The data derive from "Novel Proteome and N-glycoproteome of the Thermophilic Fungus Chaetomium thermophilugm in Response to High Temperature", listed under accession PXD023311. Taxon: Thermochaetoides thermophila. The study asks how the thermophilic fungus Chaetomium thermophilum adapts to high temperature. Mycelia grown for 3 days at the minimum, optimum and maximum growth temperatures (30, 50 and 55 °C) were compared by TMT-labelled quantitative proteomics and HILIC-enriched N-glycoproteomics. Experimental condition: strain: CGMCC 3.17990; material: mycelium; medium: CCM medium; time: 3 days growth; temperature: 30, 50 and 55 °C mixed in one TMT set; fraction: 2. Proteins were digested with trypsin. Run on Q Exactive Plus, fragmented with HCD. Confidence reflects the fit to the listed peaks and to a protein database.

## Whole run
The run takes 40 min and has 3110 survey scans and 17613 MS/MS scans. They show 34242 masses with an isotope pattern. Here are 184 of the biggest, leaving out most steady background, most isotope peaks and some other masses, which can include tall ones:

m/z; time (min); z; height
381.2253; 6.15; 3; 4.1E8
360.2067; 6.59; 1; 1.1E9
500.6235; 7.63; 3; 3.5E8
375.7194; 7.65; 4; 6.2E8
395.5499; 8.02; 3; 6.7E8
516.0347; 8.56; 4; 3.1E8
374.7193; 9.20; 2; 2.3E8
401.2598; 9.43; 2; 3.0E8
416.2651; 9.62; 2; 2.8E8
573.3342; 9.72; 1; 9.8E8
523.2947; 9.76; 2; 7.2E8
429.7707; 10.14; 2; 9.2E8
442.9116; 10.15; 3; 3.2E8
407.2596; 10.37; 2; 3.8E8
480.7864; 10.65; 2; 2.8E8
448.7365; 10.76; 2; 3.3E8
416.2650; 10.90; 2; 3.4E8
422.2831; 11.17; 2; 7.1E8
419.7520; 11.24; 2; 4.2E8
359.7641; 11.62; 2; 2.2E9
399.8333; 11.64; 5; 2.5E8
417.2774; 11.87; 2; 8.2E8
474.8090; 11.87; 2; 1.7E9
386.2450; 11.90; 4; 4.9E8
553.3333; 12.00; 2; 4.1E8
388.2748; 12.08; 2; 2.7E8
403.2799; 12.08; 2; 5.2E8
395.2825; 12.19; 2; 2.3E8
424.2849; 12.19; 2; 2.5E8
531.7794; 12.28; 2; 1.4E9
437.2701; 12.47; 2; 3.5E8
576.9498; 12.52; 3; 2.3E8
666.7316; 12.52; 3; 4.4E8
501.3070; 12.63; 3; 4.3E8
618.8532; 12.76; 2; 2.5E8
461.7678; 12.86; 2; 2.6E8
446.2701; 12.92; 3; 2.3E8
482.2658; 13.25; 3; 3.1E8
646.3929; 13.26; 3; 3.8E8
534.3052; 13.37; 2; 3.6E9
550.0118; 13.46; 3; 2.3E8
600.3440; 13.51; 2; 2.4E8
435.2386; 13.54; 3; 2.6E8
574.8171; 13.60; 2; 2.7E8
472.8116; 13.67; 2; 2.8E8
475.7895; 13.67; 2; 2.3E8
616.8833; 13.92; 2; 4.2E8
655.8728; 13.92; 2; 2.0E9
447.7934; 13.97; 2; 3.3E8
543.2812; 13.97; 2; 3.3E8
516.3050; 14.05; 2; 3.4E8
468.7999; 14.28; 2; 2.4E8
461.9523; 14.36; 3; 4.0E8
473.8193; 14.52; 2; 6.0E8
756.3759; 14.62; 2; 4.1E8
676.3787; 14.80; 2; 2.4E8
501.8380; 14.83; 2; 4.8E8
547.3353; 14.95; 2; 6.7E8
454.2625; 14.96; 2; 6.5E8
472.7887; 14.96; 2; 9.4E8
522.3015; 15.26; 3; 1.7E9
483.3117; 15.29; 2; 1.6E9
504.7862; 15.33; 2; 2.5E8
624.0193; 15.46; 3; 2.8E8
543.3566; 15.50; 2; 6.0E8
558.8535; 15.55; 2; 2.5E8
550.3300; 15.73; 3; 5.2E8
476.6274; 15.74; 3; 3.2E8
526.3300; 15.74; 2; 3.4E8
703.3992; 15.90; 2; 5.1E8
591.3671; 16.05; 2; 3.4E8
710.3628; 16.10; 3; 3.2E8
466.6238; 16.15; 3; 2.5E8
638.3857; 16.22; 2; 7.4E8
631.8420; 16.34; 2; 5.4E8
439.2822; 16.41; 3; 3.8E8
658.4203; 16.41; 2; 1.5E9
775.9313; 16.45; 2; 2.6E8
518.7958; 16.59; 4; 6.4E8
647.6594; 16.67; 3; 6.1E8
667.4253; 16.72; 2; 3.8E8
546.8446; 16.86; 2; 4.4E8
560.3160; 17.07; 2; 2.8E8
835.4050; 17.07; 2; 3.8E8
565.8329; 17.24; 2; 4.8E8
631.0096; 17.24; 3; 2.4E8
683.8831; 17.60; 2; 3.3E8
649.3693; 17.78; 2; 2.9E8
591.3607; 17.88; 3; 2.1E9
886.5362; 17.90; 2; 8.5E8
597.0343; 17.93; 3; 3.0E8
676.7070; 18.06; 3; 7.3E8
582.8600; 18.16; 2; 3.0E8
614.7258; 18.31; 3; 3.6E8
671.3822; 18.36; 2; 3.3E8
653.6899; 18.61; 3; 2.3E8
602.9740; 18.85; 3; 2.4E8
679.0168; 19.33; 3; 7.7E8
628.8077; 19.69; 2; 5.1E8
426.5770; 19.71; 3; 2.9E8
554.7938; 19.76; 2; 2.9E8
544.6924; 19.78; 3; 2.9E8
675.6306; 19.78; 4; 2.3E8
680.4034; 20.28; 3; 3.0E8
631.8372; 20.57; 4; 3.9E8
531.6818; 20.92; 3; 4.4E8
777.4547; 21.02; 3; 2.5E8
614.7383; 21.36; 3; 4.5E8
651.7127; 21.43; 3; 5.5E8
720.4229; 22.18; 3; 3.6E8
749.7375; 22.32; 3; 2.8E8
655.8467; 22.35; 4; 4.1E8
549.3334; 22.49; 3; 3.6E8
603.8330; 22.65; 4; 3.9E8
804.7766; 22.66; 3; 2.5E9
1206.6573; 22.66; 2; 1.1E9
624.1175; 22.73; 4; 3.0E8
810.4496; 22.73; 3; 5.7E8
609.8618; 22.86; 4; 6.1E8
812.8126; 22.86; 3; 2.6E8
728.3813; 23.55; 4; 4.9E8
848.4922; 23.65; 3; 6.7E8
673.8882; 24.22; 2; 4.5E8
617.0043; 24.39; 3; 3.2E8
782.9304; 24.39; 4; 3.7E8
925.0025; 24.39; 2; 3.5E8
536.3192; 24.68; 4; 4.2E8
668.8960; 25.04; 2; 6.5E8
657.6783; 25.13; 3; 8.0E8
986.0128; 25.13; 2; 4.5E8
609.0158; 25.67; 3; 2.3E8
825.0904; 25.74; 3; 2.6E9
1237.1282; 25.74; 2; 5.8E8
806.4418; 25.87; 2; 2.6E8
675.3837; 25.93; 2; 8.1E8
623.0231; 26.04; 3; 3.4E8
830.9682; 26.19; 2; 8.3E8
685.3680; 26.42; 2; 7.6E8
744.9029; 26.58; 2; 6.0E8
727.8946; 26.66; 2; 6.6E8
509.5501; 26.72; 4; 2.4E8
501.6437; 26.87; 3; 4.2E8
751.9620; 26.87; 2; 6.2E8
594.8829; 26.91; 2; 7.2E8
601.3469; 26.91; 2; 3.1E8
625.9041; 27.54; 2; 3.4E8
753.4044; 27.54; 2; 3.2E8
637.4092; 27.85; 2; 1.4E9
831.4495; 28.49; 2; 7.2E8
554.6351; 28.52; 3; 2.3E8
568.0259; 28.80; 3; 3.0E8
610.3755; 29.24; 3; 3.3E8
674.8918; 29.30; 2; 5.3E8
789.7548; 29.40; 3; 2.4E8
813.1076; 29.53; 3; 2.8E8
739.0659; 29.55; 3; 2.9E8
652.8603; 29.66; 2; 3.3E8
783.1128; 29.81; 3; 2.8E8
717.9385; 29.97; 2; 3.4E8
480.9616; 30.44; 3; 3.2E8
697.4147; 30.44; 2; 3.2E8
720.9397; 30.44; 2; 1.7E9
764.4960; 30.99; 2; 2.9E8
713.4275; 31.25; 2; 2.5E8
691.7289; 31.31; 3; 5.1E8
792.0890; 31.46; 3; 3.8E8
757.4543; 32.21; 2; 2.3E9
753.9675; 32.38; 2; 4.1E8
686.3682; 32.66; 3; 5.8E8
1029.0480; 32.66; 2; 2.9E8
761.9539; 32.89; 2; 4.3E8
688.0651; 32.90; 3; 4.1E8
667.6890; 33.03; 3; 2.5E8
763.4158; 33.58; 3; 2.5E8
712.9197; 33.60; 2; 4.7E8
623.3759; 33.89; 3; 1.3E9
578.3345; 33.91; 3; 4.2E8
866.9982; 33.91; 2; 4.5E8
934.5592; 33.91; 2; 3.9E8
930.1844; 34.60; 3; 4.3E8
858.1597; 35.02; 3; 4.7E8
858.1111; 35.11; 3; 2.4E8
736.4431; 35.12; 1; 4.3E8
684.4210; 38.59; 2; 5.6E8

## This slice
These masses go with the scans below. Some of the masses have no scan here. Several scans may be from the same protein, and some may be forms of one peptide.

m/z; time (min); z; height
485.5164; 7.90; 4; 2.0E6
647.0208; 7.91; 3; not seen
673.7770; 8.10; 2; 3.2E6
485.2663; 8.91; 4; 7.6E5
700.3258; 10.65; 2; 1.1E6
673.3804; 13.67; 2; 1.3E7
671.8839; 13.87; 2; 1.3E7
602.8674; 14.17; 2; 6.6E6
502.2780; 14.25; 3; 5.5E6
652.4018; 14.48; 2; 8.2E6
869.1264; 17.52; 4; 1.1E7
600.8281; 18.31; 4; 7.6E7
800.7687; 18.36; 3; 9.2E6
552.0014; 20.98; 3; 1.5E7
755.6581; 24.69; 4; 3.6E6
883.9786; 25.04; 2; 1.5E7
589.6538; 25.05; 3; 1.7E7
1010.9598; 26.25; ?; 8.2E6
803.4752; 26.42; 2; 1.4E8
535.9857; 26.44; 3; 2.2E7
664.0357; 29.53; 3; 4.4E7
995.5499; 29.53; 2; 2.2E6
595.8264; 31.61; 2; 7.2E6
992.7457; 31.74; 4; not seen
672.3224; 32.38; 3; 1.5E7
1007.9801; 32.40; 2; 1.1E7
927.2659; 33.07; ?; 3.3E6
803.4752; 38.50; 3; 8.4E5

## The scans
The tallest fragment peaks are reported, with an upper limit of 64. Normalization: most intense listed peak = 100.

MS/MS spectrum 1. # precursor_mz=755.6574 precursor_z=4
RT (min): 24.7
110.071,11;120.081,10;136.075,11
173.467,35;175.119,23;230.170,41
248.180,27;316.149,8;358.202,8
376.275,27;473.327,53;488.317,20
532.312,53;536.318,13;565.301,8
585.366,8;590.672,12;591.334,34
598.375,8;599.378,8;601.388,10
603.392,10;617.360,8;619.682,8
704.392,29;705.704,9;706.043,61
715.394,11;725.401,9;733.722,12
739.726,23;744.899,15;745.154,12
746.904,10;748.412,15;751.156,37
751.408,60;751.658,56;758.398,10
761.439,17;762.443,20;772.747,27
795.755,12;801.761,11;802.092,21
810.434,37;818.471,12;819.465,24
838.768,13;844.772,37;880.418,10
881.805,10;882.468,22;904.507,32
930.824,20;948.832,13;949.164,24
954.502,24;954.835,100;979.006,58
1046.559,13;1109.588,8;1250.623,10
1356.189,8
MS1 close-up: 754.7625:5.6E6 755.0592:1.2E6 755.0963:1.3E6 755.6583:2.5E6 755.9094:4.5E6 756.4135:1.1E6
Fragment ions:
175.12: y1
488.32: y4
617.36: y5
704.39: y6
904.51: y8
1250.62: y12
979.01: y16++
810.43: y18+++
881.81: y20+++
591.33: b3
532.31: b5++
536.32: b8+++
590.67: b9+++
619.68: b10+++
706.04: b13+++
739.73: b14+++
772.75: b15+++
801.76: b16+++
844.77: b17+++
882.47: b18+++
949.16: b20+++
751.16: parent-H2O++++
751.41: parent-NH3++++
316.15: DTV internal
120.08: imm F
136.08: imm Y
230.17: whole tag
751.66: parent-NH3++++ isotope
802.09: b16+++ isotope
Possible sequences: {"(tmt)-FVDK(tmt)DGK(tmt)EYSGSDTVSELLSR": "99%"}
Protein: Uncharacterized protein (CTHT_0063700, G0SEG8, Chaetomium thermophilum)

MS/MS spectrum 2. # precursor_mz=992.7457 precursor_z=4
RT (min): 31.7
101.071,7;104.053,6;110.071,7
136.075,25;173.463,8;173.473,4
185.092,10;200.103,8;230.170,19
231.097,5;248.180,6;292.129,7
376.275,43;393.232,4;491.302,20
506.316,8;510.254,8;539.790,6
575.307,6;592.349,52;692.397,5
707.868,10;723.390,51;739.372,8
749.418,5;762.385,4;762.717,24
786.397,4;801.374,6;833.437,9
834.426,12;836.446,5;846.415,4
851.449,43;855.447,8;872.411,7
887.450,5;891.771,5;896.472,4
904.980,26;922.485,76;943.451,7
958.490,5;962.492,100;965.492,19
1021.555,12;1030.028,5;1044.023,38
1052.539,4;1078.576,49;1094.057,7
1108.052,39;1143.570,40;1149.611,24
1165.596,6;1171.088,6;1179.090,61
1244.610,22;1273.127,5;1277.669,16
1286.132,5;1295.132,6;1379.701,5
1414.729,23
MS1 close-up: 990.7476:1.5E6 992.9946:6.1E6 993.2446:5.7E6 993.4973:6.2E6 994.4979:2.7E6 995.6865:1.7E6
Fragment ions:
376.28: y1
491.30: y2
592.35: y3
723.39: y4
851.45: y5
922.49: y6
1021.56: y7
539.79: y8++
575.31: y9++
1379.70: y11
393.23: b1
506.32: b2
692.40: b3
749.42: b4
836.45: b5
965.49: b6
1078.58: b7
1149.61: b8
1277.67: b9
1414.73: b10
707.87: b10++
855.45: b13++
904.98: b14++
962.49: b15++
1044.02: b16++
1108.05: b17++
1143.57: b18++
1179.09: b19++
1244.61: b20++
1295.13: b21++
833.44: y5-H2O
834.43: y5-NH3
896.47: b14-NH3++
1286.13: b21-H2O++
200.10: AQ internal
231.10: TE internal
292.13: YQ internal
510.25: PPTVD internal
101.07: imm Q
104.05: imm M
110.07: imm H
136.08: imm Y
230.17: whole tag
Possible sequences: {"(tmt)-YLWGSEIAQHPPTVDYQAAMTTEAGVAQMTDK(tmt)": "99%"}
Protein: trimethyllysine dioxygenase (CTHT_0067480, G0SGT3, Chaetomium thermophilum)

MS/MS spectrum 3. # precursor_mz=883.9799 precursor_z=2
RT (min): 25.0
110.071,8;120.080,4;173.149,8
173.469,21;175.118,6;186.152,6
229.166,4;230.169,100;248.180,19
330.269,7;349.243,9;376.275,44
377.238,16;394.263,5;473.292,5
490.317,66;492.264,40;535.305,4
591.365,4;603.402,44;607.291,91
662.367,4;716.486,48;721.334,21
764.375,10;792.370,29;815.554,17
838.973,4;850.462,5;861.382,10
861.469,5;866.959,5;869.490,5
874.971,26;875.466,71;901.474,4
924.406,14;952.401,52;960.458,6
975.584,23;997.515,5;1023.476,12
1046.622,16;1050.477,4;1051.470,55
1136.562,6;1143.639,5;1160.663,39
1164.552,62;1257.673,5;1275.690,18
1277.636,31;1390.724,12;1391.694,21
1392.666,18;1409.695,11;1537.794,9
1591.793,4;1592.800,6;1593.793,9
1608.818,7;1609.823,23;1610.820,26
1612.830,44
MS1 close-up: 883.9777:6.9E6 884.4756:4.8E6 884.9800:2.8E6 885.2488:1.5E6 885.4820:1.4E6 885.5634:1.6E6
Fragment ions:
376.28: y1
490.32: y2
603.40: y3
716.49: y4
815.55: y5
975.58: y6
1046.62: y7
1160.66: y8
1275.69: y9
1390.72: y10
377.24: b1
492.26: b2
607.29: b3
721.33: b4
792.37: b5
952.40: b6
1051.47: b7
1164.55: b8
1277.64: b9
473.29: y2-NH3
1143.64: y8-NH3
1257.67: y9-H2O
349.24: a1
764.38: a5
924.41: a6
1023.48: a7
1136.56: a8
874.97: parent-H2O++
875.47: parent-NH3++
120.08: imm F
230.17: whole tag
Possible sequences: {"(tmt)-FDDNAC(cam)VLINK(tmt)": "99%"}
Protein: Large ribosomal subunit protein uL14m (CTHT_0021740, G0S3M0, Chaetomium thermophilum)

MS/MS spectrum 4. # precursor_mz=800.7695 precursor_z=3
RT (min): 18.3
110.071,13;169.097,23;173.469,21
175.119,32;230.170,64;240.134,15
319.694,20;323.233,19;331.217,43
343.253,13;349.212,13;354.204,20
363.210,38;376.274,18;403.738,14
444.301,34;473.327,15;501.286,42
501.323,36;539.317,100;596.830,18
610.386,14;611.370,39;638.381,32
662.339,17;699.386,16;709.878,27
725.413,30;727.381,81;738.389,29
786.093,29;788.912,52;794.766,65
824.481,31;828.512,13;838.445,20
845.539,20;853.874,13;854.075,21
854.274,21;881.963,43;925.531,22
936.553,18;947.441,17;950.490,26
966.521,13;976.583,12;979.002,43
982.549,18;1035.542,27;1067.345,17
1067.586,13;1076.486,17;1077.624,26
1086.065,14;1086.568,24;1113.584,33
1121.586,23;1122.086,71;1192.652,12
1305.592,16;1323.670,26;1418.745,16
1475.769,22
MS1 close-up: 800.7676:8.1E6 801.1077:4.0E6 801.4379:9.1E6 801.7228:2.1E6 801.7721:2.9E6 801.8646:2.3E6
Fragment ions:
175.12: y1
323.23: y3++
845.54: y5
976.58: y6
1077.62: y7
539.32: y7++
1192.65: y8
596.83: y8++
1418.75: y10
709.88: y10++
1475.77: y11
738.39: y11++
788.91: y12++
838.45: y13++
881.96: y14++
950.49: y15++
979.00: y16++
1035.54: y17++
331.22: b1
444.30: b2
501.32: b3
638.38: b4
319.69: b4++
725.41: b5
363.21: b5++
824.48: b6
925.53: b7
982.55: b8
1323.67: b11
662.34: b11++
1113.58: b17++
828.51: y5-NH3
354.20: b5-H2O++
403.74: b6-H2O++
473.33: a3
610.39: a4
794.77: parent-H2O+++
110.07: imm H
230.17: whole tag
Possible sequences: {"(tmt)-TIGHSVTGPEDTMAELK(tmt)R": "99%"}
Protein: Phosphomannomutase (CTHT_0053830, G0SBJ8, Chaetomium thermophilum)

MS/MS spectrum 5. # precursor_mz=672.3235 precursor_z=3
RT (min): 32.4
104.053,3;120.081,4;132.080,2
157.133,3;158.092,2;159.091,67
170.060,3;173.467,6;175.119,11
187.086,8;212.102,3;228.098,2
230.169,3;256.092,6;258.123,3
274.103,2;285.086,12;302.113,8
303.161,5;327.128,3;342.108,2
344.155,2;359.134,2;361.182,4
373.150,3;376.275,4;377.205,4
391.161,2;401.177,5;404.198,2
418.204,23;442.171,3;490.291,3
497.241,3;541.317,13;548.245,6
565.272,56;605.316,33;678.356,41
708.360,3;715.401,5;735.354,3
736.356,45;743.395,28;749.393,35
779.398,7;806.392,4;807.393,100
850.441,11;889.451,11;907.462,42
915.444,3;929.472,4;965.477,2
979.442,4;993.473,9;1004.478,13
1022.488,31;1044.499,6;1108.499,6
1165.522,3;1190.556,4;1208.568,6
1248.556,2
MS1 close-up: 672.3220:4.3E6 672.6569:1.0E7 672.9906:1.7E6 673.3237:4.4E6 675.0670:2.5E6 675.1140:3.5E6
Fragment ions:
175.12: y1
361.18: y3
418.20: y4
565.27: y5
678.36: y6
749.39: y7
850.44: y8
907.46: y9
1022.49: y10
1208.57: y11
377.21: b1
490.29: b2
605.32: b3
736.36: b4
807.39: b5
993.47: b6
1108.50: b7
1165.52: b8
158.09: y1-NH3
344.16: y3-NH3
401.18: y4-NH3
548.25: y5-NH3
889.45: y9-H2O
1004.48: y10-H2O
1190.56: y11-H2O
541.32: b3-CH4SO
743.40: b5-CH4SO
929.47: b6-CH4SO
1044.50: b7-CH4SO
1248.56: b9-H2O
708.36: a4
779.40: a5
965.48: a6
256.09: DGT-H2O internal
258.12: AW internal
274.10: DGT internal
302.11: WD internal
359.13: WDG internal
373.15: AWD internal
391.16: FGGE internal
104.05: imm M
120.08: imm F
159.09: imm W
230.17: whole tag
Possible sequences: {"(tmt)-M(ox)LDMAWDGTAIFGGER": "99%"}
Protein: Redoxin domain-containing protein (CTHT_0017520, G0S2K2, Chaetomium thermophilum)

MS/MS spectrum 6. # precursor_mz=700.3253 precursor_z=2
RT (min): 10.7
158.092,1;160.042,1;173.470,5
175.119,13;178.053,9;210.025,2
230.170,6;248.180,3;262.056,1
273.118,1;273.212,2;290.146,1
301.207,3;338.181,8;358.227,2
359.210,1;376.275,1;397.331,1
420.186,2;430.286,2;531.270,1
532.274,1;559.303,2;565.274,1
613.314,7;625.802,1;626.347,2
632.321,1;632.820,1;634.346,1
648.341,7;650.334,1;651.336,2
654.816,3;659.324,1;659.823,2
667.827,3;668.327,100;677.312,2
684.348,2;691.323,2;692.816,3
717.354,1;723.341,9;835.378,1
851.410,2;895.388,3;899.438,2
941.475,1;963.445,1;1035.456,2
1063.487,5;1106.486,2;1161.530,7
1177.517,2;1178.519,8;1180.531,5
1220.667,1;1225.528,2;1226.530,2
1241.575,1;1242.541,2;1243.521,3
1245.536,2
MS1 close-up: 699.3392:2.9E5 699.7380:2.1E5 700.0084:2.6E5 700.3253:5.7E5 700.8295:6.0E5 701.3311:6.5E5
Fragment ions:
175.12: y1
290.15: y2
565.27: y4
723.34: y6
895.39: y8
301.21: b1
358.23: b2
677.31: b5
835.38: b7
963.45: b8
1225.53: b10
158.09: y1-NH3
273.12: y2-NH3
420.19: y3-NH3
613.31: b5-CH4SO
684.35: b6-CH4SO
899.44: b8-CH4SO
1161.53: b10-CH4SO
273.21: a1
668.33: parent-CH4SO++
691.32: parent-H2O++
230.17: whole tag
1226.53: b10 isotope
Possible sequences: {"(tmt)-AGM(ox)GDASQFDR": "99%"}
Protein: cAMP-dependent protein kinase (CTHT_0023760, G0S518, Chaetomium thermophilum)

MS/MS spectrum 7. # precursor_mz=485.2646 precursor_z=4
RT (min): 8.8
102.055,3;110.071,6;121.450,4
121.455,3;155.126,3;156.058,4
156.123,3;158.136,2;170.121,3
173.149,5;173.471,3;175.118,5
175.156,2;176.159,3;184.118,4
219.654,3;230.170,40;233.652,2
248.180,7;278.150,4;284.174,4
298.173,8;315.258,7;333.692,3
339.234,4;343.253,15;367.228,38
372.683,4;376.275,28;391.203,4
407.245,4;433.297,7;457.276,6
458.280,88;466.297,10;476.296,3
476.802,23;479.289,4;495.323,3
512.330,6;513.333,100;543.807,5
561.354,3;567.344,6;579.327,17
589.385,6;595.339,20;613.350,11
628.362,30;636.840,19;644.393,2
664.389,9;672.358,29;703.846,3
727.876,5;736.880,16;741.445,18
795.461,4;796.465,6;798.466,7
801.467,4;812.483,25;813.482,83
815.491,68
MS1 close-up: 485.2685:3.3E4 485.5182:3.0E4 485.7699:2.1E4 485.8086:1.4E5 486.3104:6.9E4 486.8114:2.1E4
Fragment ions:
376.28: y1
801.47: y5
479.29: y6++
543.81: y7++
579.33: y8++
636.84: y9++
672.36: y10++
736.88: y11++
367.23: b1
184.12: b1++
466.30: b2
233.65: b2++
595.34: b3
298.17: b3++
333.69: b4++
391.20: b5++
703.85: b10++
727.88: y11-H2O++
339.23: a1
567.34: a3
102.06: imm E
110.07: imm H
230.17: whole tag
Possible sequences: {"(tmt)-HVEADAERPD(cam)GVK(tmt)": "45%", "another sequence or form": "55%"}
Protein: Phosphomannomutase (CTHT_0053830, G0SBJ8, Chaetomium thermophilum), if the peptide is right

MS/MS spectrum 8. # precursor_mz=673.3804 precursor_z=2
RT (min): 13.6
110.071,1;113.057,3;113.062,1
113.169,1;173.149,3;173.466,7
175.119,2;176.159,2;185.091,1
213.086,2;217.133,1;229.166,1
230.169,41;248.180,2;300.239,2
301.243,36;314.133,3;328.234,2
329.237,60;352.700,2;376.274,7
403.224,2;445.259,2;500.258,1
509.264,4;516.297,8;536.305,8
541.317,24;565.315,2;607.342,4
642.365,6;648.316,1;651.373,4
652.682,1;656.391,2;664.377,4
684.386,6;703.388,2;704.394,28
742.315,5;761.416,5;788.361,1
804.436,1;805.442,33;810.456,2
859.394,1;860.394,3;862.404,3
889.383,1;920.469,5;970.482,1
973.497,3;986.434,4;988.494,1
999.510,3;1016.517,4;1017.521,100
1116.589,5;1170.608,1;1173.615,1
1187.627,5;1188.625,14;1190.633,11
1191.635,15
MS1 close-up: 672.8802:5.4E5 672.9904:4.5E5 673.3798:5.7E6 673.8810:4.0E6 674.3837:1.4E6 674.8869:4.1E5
Fragment ions:
376.27: y1
536.31: y2
607.34: y3
704.39: y4
352.70: y4++
805.44: y5
403.22: y5++
920.47: y6
1017.52: y7
509.26: y7++
329.24: b1
541.32: b3
642.37: b4
810.46: b6
970.48: b7
999.51: y7-H2O
500.26: y7-H2O++
301.24: a1
664.38: parent-H2O++
185.09: PD-CO internal
213.09: PD internal
314.13: PDT internal
230.17: whole tag
Possible sequences: {"(tmt)-VPDTPAC(cam)K(tmt)": "99%"}
Protein: Phosphatase-like protein (CTHT_0029560, G0S8E1, Chaetomium thermophilum)

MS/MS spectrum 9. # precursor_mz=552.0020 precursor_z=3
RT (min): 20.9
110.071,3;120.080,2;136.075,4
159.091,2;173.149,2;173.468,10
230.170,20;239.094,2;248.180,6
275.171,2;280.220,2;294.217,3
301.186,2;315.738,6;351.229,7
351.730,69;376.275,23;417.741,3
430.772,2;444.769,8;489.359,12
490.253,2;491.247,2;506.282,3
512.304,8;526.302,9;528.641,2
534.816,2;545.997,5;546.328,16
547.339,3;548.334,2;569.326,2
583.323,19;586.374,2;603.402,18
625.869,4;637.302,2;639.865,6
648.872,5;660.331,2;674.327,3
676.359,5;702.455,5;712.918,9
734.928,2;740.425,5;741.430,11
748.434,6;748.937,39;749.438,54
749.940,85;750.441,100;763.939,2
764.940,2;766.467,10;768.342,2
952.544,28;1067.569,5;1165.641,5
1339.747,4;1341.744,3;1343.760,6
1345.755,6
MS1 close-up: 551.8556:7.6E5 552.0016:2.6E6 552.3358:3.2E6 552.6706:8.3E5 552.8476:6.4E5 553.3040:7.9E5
Fragment ions:
376.28: y1
489.36: y2
603.40: y3
766.47: y4
952.54: y5
1067.57: y6
294.22: b1++
702.46: b2
351.73: b2++
444.77: b3++
526.30: b4++
1165.64: b5
583.32: b5++
639.87: b6++
586.37: y3-NH3
749.44: y4-NH3
546.00: parent-H2O+++
546.33: parent-NH3+++
136.08: imm Y
159.09: imm W
230.17: whole tag
Possible sequences: {"(tmt)-K(tmt)DWYNIK(tmt)": "99%"}
Protein: Small ribosomal subunit protein eS1 (RPS1, G0S7T8, Chaetomium thermophilum)

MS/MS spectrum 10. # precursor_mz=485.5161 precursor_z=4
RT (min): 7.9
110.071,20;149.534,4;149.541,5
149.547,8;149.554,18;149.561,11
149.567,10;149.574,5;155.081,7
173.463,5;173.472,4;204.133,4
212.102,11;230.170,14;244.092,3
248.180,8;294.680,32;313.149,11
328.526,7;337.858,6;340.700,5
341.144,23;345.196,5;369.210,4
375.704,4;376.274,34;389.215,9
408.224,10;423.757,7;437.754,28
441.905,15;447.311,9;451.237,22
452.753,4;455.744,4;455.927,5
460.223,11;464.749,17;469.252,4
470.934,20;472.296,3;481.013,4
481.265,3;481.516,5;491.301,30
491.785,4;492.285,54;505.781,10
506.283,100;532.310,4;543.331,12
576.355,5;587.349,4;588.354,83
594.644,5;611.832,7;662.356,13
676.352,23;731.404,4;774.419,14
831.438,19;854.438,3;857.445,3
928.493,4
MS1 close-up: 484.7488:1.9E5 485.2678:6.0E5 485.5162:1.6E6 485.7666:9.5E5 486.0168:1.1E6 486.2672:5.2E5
Fragment ions:
376.27: y1
491.30: y2
588.35: y3
294.68: y3++
774.42: y5
831.44: y6
928.49: y7
464.75: y7++
345.20: b1
460.22: b2
437.75: b4++
506.28: b5++
337.86: b5+++
389.22: b7+++
611.83: b8++
408.22: b8+++
676.35: b9++
451.24: b9+++
455.74: y7-H2O++
481.01: parent-H2O++++
155.08: PG internal
212.10: PGG internal
244.09: GGE internal
341.14: PGGE internal
110.07: imm H
230.17: whole tag
481.27: parent-H2O++++ isotope
481.52: parent-H2O++++ 2nd isotope
Possible sequences: {"(tmt)-DDGK(tmt)HPGGEPDK(tmt)": "99%"}
Protein: Putative ER to golgi transport protein (CTHT_0017030, G0S2F3, Chaetomium thermophilum)

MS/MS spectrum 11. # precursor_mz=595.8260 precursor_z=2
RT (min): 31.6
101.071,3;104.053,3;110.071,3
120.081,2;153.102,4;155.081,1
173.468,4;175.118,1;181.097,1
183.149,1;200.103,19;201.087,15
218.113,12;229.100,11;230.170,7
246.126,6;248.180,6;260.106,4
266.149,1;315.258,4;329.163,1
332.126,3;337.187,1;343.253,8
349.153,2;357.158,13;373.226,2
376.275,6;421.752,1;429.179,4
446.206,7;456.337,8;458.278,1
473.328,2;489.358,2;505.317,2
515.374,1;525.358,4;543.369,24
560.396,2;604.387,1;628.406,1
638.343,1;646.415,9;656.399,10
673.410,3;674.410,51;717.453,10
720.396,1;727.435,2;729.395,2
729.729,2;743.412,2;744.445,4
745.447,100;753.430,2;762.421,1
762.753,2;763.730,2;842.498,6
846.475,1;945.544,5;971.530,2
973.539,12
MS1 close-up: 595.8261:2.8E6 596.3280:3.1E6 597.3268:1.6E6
Fragment ions:
218.11: y2
349.15: y3
446.21: y4
343.25: b1
456.34: b2
543.37: b3
674.41: b4
745.45: b5
842.50: b6
973.54: b7
200.10: y2-H2O
201.09: y2-NH3
332.13: y3-NH3
429.18: y4-NH3
525.36: b3-H2O
656.40: b4-H2O
727.44: b5-H2O
315.26: a1
515.37: a3
646.42: a4
717.45: a5
945.54: a7
229.10: PM internal
260.11: MQ internal
357.16: PMQ internal
101.07: imm Q
104.05: imm M
230.17: whole tag
Possible sequences: {"(tmt)-ILSMAPMQA": "99%"}
Protein: Large ribosomal subunit protein uL14m (CTHT_0021740, G0S3M0, Chaetomium thermophilum)

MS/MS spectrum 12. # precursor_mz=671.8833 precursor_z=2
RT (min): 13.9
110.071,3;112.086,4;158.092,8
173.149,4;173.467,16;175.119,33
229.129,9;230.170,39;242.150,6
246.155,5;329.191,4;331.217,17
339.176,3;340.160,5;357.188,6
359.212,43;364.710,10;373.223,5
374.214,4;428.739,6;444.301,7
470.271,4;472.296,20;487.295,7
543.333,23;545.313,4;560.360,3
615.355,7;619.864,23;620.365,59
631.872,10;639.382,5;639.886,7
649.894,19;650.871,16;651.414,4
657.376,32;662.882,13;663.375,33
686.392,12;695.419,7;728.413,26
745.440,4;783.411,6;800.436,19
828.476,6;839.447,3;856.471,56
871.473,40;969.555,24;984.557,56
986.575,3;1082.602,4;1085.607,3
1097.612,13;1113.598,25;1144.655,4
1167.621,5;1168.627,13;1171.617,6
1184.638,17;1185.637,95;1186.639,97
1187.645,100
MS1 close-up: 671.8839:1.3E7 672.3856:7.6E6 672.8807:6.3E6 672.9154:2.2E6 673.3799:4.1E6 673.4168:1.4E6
Fragment ions:
175.12: y1
246.16: y2
374.21: y3
487.30: y4
615.36: y5
686.39: y6
800.44: y7
871.47: y8
984.56: y9
359.21: b1
472.30: b2
543.33: b3
657.38: b4
728.41: b5
856.47: b6
969.56: b7
1097.61: b8
158.09: y1-NH3
229.13: y2-NH3
357.19: y3-NH3
470.27: y4-NH3
783.41: y7-NH3
839.45: b6-NH3
331.22: a1
444.30: a2
828.48: a6
662.88: parent-H2O++
663.38: parent-NH3++
242.15: QL internal
112.09: imm R-NH3
230.17: whole tag
Possible sequences: {"(tmt)-ELANAQLQAR": "99%"}
Protein: Lon protease homolog, mitochondrial (PIM1, G0S8D7, Chaetomium thermophilum)

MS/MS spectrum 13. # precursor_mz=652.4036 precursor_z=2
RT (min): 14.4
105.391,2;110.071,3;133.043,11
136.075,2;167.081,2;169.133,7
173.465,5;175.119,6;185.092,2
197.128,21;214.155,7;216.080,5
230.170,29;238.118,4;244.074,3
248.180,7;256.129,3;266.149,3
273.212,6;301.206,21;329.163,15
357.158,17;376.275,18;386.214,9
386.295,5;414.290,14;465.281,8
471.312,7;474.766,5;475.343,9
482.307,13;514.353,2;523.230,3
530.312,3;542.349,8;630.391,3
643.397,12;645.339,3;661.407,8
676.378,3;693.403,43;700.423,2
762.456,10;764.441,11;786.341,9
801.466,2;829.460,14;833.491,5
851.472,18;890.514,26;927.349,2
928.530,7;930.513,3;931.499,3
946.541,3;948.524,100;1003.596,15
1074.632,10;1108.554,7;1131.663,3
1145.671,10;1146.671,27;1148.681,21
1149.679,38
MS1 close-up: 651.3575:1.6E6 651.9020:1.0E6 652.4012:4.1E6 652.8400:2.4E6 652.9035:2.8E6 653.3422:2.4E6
Fragment ions:
376.28: y1
475.34: y2
661.41: y4
762.46: y5
833.49: y6
890.51: y7
1003.60: y8
301.21: b1
414.29: b2
471.31: b3
542.35: b4
643.40: b5
700.42: b6
829.46: b7
928.53: b8
273.21: a1
386.30: a2
514.35: a4
801.47: a7
230.17: whole tag
Possible sequences: {"(tmt)-AIGATGEVK(tmt)": "99%"}
Protein: Zinc finger domain-containing protein (CTHT_0035280, G0S6R0, Chaetomium thermophilum)

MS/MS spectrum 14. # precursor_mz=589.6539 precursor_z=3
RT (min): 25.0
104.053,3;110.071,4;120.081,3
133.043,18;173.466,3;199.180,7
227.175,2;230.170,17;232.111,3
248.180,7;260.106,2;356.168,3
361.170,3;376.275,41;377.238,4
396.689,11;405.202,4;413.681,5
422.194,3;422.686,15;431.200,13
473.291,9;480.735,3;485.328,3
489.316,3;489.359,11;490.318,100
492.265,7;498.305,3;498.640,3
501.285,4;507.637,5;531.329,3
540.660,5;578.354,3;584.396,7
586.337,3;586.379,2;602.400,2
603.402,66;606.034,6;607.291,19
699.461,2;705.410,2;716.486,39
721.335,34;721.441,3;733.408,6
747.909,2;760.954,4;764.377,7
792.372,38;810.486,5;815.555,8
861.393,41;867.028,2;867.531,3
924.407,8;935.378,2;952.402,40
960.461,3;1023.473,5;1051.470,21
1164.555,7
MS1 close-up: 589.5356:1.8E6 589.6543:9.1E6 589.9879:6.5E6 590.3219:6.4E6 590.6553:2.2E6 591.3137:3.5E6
Same neutral mass as scan 3, in a different charge state and at about the same time. Recurring here: scan 3's b6, b7, b8, y1, y2, y3, y4 and y5.
Fragment ions:
376.28: y1
490.32: y2
603.40: y3
716.49: y4
815.56: y5
377.24: b1
492.27: b2
607.29: b3
721.34: b4
792.37: b5
952.40: b6
1051.47: b7
1164.56: b8
473.29: y2-NH3
586.38: y3-NH3
699.46: y4-NH3
935.38: b6-NH3
764.38: a5
924.41: a6
1023.47: a7
199.18: LI-CO internal
227.18: LI internal
232.11: C(cam)V-CO internal
260.11: C(cam)V internal
120.08: imm F
133.04: imm C(cam)
230.17: whole tag
Possible sequences: {"(tmt)-FDDNAC(cam)VLINK(tmt)": "99%"}
Protein: Large ribosomal subunit protein uL14m (CTHT_0021740, G0S3M0, Chaetomium thermophilum)

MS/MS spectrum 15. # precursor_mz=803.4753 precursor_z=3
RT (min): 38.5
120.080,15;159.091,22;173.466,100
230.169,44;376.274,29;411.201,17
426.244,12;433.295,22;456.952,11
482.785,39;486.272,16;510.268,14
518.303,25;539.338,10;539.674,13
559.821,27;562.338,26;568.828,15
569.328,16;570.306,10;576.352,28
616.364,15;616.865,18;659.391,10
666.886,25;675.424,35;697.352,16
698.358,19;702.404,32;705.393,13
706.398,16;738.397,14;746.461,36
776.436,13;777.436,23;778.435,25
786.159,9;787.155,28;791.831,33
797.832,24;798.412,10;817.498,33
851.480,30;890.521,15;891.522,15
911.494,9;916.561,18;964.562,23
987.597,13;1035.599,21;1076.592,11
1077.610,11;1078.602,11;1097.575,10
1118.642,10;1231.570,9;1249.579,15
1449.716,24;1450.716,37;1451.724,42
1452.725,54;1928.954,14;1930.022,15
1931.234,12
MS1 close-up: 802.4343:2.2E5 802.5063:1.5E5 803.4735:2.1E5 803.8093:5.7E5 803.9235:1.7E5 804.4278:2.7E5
Fragment ions:
376.27: y1
562.34: y2
675.42: y3
746.46: y4
817.50: y5
916.56: y6
987.60: y7
570.31: b3
738.40: b5
851.48: b6
964.56: b7
1035.60: b8
1118.64: b9-H2O
230.17: whole tag
Possible sequences: {"(tmt)-NPEPALLATLTAAVAALE(cam)K(tmt)": "90%"}
Protein: Putative ER to golgi transport protein (CTHT_0017030, G0S2F3, Chaetomium thermophilum)

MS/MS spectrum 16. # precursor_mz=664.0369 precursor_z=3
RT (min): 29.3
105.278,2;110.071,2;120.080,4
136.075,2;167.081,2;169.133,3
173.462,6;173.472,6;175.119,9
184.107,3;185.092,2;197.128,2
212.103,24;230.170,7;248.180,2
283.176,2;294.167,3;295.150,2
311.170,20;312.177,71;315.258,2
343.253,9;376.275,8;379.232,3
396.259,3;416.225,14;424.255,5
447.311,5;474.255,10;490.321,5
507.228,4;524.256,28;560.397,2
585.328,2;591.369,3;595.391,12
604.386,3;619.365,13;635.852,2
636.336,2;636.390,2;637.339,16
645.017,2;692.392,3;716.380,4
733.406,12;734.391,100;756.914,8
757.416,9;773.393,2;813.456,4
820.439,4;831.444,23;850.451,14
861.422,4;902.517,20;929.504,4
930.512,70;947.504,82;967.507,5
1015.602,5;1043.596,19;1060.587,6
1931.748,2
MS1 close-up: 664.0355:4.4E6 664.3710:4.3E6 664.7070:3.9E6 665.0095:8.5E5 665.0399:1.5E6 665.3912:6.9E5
Fragment ions:
175.12: y1
312.18: y2
524.26: y4
637.34: y5
850.45: y7
947.50: y8
474.26: y8++
1060.59: y9
343.25: b1
490.32: b2
619.37: b3
734.39: b4
831.44: b5
930.51: b6
1043.60: b7
294.17: y2-H2O
295.15: y2-NH3
507.23: y4-NH3
716.38: b4-H2O
315.26: a1
591.37: a3
902.52: a6
1015.60: a7
169.13: PV-CO internal
184.11: PN-CO internal
197.13: PV internal
212.10: PN internal
311.17: PNV internal
424.26: VIPN internal
636.34: PNVLPD internal
110.07: imm H
120.08: imm F
230.17: whole tag
Possible sequences: {"(tmt)-IFEDPVIPNVLPDHR": "99%"}
Protein: Aminoglycoside phosphotransferase domain-containing protein (CTHT_0003060, G0RZI3, Chaetomium thermophilum)

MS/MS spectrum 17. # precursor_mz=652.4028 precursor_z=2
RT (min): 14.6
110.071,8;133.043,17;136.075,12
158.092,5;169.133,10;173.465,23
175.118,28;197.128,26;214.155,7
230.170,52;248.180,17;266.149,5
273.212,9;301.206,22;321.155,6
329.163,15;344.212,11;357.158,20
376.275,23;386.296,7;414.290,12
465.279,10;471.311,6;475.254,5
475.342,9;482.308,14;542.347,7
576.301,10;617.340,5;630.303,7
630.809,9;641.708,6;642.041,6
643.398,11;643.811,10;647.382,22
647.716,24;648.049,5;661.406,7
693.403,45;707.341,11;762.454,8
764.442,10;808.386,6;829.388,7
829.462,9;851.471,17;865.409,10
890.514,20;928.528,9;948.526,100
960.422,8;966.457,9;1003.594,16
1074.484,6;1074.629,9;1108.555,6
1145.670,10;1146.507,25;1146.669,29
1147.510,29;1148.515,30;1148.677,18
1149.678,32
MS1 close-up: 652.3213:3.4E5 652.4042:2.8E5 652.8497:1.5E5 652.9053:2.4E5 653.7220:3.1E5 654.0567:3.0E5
Same precursor as scan 13 and at about the same time. The peaks in common include scan 13's b7, b8, y1, y2, y4, y5, y7 and y8.
Fragment ions:
376.28: y1
475.34: y2
661.41: y4
762.45: y5
890.51: y7
1003.59: y8
301.21: b1
414.29: b2
471.31: b3
542.35: b4
643.40: b5
829.46: b7
928.53: b8
273.21: a1
386.30: a2
230.17: whole tag
Possible sequences: {"(tmt)-AIGATGEVK(tmt)": "99%"}
Protein: Zinc finger domain-containing protein (CTHT_0035280, G0S6R0, Chaetomium thermophilum)

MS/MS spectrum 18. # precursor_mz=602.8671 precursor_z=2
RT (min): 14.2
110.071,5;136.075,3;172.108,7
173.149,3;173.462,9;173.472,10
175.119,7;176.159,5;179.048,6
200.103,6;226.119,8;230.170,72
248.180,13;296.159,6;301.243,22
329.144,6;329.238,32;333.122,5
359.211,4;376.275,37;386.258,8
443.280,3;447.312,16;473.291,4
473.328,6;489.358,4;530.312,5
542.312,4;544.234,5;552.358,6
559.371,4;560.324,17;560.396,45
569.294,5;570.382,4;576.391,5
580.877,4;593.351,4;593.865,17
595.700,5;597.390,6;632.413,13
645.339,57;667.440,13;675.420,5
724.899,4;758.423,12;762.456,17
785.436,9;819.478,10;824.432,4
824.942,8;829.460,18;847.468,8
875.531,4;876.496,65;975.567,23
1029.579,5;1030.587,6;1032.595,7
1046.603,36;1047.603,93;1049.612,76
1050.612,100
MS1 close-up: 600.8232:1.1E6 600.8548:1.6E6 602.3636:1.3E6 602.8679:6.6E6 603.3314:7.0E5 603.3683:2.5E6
Fragment ions:
376.28: y1
447.31: y2
560.40: y3
675.42: y4
762.46: y5
819.48: y6
876.50: y7
329.24: b1
386.26: b2
443.28: b3
530.31: b4
645.34: b5
758.42: b6
829.46: b7
301.24: a1
593.87: parent-H2O++
230.17: whole tag
Possible sequences: {"(tmt)-VGGSDLAK(tmt)": "99%"}
Protein: Phosphomannomutase (CTHT_0053830, G0SBJ8, Chaetomium thermophilum)

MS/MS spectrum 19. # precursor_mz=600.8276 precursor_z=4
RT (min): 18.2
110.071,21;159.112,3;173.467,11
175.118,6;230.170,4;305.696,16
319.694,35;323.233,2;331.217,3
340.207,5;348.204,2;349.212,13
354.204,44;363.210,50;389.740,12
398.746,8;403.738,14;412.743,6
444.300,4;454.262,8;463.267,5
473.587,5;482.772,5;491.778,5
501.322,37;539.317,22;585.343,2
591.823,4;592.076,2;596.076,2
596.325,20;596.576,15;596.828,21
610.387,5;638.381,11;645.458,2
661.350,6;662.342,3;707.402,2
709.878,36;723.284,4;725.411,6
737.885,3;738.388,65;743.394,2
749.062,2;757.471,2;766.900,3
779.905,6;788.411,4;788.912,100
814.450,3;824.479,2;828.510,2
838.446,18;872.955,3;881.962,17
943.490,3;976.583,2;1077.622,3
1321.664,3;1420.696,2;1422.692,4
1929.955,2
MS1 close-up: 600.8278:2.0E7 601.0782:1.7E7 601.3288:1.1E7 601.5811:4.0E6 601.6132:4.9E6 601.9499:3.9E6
The same neutral mass as scan 4, at another charge and at about the same time. Recurring here: that scan's y7, y7++, y8++, y10++, y11++, y12++, y13++ and y14++.
Fragment ions:
175.12: y1
645.46: y3
323.23: y3++
976.58: y6
1077.62: y7
539.32: y7++
596.83: y8++
661.35: y9++
709.88: y10++
473.59: y10+++
738.39: y11++
788.91: y12++
838.45: y13++
881.96: y14++
331.22: b1
444.30: b2
501.32: b3
638.38: b4
319.69: b4++
725.41: b5
363.21: b5++
824.48: b6
412.74: b6++
463.27: b7++
491.78: b8++
662.34: b11++
757.47: y4-NH3
828.51: y5-NH3
779.91: y12-H2O++
872.96: y14-H2O++
707.40: b5-H2O
354.20: b5-H2O++
403.74: b6-H2O++
454.26: b7-H2O++
482.77: b8-H2O++
610.39: a4
596.33: parent-H2O++++
596.58: parent-NH3++++
110.07: imm H
230.17: whole tag
Possible sequences: {"(tmt)-TIGHSVTGPEDTMAELK(tmt)R": "99%"}
Protein: Phosphomannomutase (CTHT_0053830, G0SBJ8, Chaetomium thermophilum)

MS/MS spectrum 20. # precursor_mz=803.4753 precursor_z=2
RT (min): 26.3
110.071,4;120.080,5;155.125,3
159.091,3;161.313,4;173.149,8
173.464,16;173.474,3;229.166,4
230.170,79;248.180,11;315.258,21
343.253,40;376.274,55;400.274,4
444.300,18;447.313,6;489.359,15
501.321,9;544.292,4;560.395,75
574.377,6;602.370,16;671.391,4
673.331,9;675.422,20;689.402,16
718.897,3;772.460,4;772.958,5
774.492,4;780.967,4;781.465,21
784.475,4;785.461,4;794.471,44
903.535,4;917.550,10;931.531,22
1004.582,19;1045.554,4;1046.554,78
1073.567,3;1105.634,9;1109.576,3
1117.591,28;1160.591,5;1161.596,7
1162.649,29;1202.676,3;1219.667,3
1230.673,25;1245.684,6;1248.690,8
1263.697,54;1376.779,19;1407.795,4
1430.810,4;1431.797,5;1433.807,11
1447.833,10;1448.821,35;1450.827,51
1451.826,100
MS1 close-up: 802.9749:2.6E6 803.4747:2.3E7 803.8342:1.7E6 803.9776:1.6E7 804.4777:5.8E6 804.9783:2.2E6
Fragment ions:
376.27: y1
489.36: y2
560.40: y3
675.42: y4
917.55: y6
1004.58: y7
1105.63: y8
1162.65: y9
1263.70: y10
343.25: b1
444.30: b2
501.32: b3
602.37: b4
689.40: b5
931.53: b7
1046.55: b8
1117.59: b9
1230.67: b10
1245.68: y10-H2O
671.39: b5-H2O
784.48: b6-H2O
315.26: a1
574.38: a4
903.54: a7
1202.68: a10
794.47: parent-H2O++
230.17: whole tag
Possible sequences: {"(tmt)-LTGTSLEDALK(tmt)": "99%"}
Protein: Phosphoribosylaminoimidazole-succinocarboxamide synthase (CTHT_0064510, G0SEP7, Chaetomium thermophilum)

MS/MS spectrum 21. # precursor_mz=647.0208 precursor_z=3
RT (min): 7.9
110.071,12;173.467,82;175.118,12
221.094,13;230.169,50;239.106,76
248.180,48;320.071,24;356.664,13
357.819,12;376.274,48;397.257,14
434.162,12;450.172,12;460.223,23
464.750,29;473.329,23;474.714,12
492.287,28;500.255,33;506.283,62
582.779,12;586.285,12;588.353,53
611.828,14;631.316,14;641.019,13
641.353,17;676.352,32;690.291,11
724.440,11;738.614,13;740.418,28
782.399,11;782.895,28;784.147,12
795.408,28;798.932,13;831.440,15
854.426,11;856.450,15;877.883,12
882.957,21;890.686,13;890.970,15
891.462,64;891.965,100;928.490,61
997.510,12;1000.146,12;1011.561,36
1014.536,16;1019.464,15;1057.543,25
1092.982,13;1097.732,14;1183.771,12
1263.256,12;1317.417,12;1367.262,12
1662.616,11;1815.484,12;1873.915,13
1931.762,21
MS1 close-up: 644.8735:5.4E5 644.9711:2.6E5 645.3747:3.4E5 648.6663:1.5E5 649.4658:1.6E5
Same neutral mass as scan 10, in a different charge state and at about the same time. Recurring here: scan 10's b5++, b8++, b9++, y1, y3, y6, y7 and y7++.
Fragment ions:
376.27: y1
588.35: y3
831.44: y6
928.49: y7
464.75: y7++
740.42: y10++
460.22: b2
1011.56: b5
506.28: b5++
611.83: b8++
676.35: b9++
782.40: b11++
641.02: parent-H2O+++
110.07: imm H
230.17: whole tag
641.35: parent-H2O+++ isotope
Possible sequences: {"(tmt)-DDGK(tmt)HPGGEPDK(tmt)": "99%"}
Protein: Putative ER to golgi transport protein (CTHT_0017030, G0S2F3, Chaetomium thermophilum)

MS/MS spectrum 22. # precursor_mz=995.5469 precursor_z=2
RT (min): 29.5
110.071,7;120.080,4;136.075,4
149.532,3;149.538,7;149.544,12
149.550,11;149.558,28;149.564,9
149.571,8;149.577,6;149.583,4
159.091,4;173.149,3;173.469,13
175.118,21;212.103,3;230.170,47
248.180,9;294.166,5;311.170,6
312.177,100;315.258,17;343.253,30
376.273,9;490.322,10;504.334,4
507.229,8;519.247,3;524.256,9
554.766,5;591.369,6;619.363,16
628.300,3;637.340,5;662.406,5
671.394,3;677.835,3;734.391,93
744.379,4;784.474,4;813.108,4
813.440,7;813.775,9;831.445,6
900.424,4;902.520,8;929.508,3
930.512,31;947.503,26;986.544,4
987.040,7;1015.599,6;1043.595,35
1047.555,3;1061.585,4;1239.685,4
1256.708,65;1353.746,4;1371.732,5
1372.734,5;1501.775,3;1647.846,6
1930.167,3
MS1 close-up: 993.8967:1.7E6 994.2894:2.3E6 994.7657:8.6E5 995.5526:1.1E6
Same neutral mass as scan 16, in a different charge state and at about the same time. Shared peaks include that scan's b5, b6, b7, y1, y2, y4, y5 and y8.
Fragment ions:
175.12: y1
312.18: y2
524.26: y4
637.34: y5
947.50: y8
1256.71: y11
1371.73: y12
1647.85: y14
343.25: b1
490.32: b2
619.36: b3
734.39: b4
831.45: b5
930.51: b6
1043.60: b7
1353.75: b10
294.17: y2-H2O
507.23: y4-NH3
1239.69: y11-NH3
315.26: a1
591.37: a3
902.52: a6
1015.60: a7
986.54: parent-H2O++
987.04: parent-NH3++
212.10: PN internal
311.17: PNV internal
110.07: imm H
120.08: imm F
230.17: whole tag
1372.73: y12 isotope
Possible sequences: {"(tmt)-IFEDPVIPNVLPDHR": "99%"}
Protein: Aminoglycoside phosphotransferase domain-containing protein (CTHT_0003060, G0RZI3, Chaetomium thermophilum)

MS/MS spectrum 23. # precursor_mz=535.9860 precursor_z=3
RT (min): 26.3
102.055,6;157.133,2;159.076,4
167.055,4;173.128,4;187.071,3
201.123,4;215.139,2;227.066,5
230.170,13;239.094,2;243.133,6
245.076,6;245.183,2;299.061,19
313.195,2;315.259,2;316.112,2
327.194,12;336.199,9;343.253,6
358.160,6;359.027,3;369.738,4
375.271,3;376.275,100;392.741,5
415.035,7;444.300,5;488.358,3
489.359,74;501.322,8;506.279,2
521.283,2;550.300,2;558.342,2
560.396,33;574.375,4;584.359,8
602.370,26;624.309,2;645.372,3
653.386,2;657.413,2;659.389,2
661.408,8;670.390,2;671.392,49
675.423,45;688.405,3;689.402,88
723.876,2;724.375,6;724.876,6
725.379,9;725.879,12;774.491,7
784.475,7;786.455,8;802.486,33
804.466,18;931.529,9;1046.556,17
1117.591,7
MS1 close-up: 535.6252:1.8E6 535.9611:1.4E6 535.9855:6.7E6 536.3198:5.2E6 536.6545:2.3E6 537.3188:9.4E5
The same neutral mass as scan 20, in a different charge state and at about the same time. Shared peaks include scan 20's b5, b7, b8, b9, y1, y2, y3 and y4.
Fragment ions:
376.28: y1
489.36: y2
245.18: y2++
560.40: y3
675.42: y4
804.47: y5
343.25: b1
444.30: b2
501.32: b3
602.37: b4
689.40: b5
802.49: b6
931.53: b7
1046.56: b8
1117.59: b9
657.41: y4-H2O
786.46: y5-H2O
584.36: b4-H2O
671.39: b5-H2O
784.48: b6-H2O
315.26: a1
574.38: a4
661.41: a5
774.49: a6
159.08: TG internal
173.13: SL-CO internal
187.07: DA internal
201.12: SL internal
215.14: LE-CO internal
227.07: ED-H2O internal
243.13: LE internal
245.08: ED internal
316.11: EDA internal
358.16: LED internal
102.06: imm E
230.17: whole tag
Possible sequences: {"(tmt)-LTGTSLEDALK(tmt)": "99%"}
Protein: Phosphoribosylaminoimidazole-succinocarboxamide synthase (CTHT_0064510, G0SEP7, Chaetomium thermophilum)

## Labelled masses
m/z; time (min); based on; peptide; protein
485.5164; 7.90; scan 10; (tmt)-DDGK(tmt)HPGGEPDK(tmt); Putative ER to golgi transport protein (G0S2F3)
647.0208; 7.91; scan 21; (tmt)-DDGK(tmt)HPGGEPDK(tmt); Putative ER to golgi transport protein (G0S2F3)
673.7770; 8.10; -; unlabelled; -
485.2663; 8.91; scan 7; (tmt)-HVEADAERPD(cam)GVK(tmt) (only a guess); Phosphomannomutase (G0SBJ8), if the peptide is right
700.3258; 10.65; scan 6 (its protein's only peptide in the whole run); (tmt)-AGM(ox)GDASQFDR; cAMP-dependent protein kinase (G0S518) (rests on one peptide)
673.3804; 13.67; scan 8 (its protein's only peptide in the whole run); (tmt)-VPDTPAC(cam)K(tmt); Phosphatase-like protein (G0S8E1) (rests on one peptide)
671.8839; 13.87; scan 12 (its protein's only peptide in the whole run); (tmt)-ELANAQLQAR; PIM1 (rests on one peptide)
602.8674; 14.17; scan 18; (tmt)-VGGSDLAK(tmt); Phosphomannomutase (G0SBJ8)
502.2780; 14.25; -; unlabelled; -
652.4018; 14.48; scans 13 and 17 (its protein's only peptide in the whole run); (tmt)-AIGATGEVK(tmt); Zinc finger domain-containing protein (G0S6R0) (rests on one peptide)
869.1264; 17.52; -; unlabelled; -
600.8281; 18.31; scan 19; (tmt)-TIGHSVTGPEDTMAELK(tmt)R; Phosphomannomutase (G0SBJ8)
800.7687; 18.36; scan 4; (tmt)-TIGHSVTGPEDTMAELK(tmt)R; Phosphomannomutase (G0SBJ8)
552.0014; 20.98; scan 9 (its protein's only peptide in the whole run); (tmt)-K(tmt)DWYNIK(tmt); RPS1 (rests on one peptide)
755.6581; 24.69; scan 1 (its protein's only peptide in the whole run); (tmt)-FVDK(tmt)DGK(tmt)EYSGSDTVSELLSR; Uncharacterized protein (G0SEG8) (rests on one peptide)
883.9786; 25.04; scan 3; (tmt)-FDDNAC(cam)VLINK(tmt); Large ribosomal subunit protein uL14m (G0S3M0)
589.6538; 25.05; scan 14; (tmt)-FDDNAC(cam)VLINK(tmt); Large ribosomal subunit protein uL14m (G0S3M0)
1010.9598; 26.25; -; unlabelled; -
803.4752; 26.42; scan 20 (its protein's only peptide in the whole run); (tmt)-LTGTSLEDALK(tmt); Phosphoribosylaminoimidazole-succinocarboxamide synthase (G0SEP7) (rests on one peptide)
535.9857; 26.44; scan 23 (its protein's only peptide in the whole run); (tmt)-LTGTSLEDALK(tmt); Phosphoribosylaminoimidazole-succinocarboxamide synthase (G0SEP7) (rests on one peptide)
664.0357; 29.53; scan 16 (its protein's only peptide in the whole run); (tmt)-IFEDPVIPNVLPDHR; Aminoglycoside phosphotransferase domain-containing protein (G0RZI3) (rests on one peptide)
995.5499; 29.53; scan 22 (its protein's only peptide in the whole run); (tmt)-IFEDPVIPNVLPDHR; Aminoglycoside phosphotransferase domain-containing protein (G0RZI3) (rests on one peptide)
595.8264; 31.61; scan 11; (tmt)-ILSMAPMQA; Large ribosomal subunit protein uL14m (G0S3M0)
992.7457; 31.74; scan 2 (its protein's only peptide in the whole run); (tmt)-YLWGSEIAQHPPTVDYQAAMTTEAGVAQMTDK(tmt); trimethyllysine dioxygenase (G0SGT3) (rests on one peptide)
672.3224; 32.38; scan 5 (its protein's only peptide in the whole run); (tmt)-M(ox)LDMAWDGTAIFGGER; Redoxin domain-containing protein (G0S2K2) (rests on one peptide)
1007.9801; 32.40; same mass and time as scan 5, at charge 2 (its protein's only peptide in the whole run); (tmt)-M(ox)LDMAWDGTAIFGGER; Redoxin domain-containing protein (G0S2K2) (rests on one peptide)
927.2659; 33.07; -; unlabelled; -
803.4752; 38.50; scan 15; (tmt)-NPEPALLATLTAAVAALE(cam)K(tmt); Putative ER to golgi transport protein (G0S2F3)

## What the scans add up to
- Scans 3, 11 and 14: 2 peptides of Large ribosomal subunit protein uL14m (CTHT_0021740, G0S3M0, Chaetomium thermophilum). These scans cover residues 87-97 and 122-130 of its 130 residues.
- Scans 4, 18 and 19: 2 peptides of Phosphomannomutase (CTHT_0053830, G0SBJ8, Chaetomium thermophilum). These scans cover residues 53-60 and 245-262 of its 266 residues. Scan 7 may belong here too.
- Scans 10, 15 and 21: 2 peptides of Putative ER to golgi transport protein (CTHT_0017030, G0S2F3, Chaetomium thermophilum). These scans cover residues 470-488 and 512-523 of its 992 residues.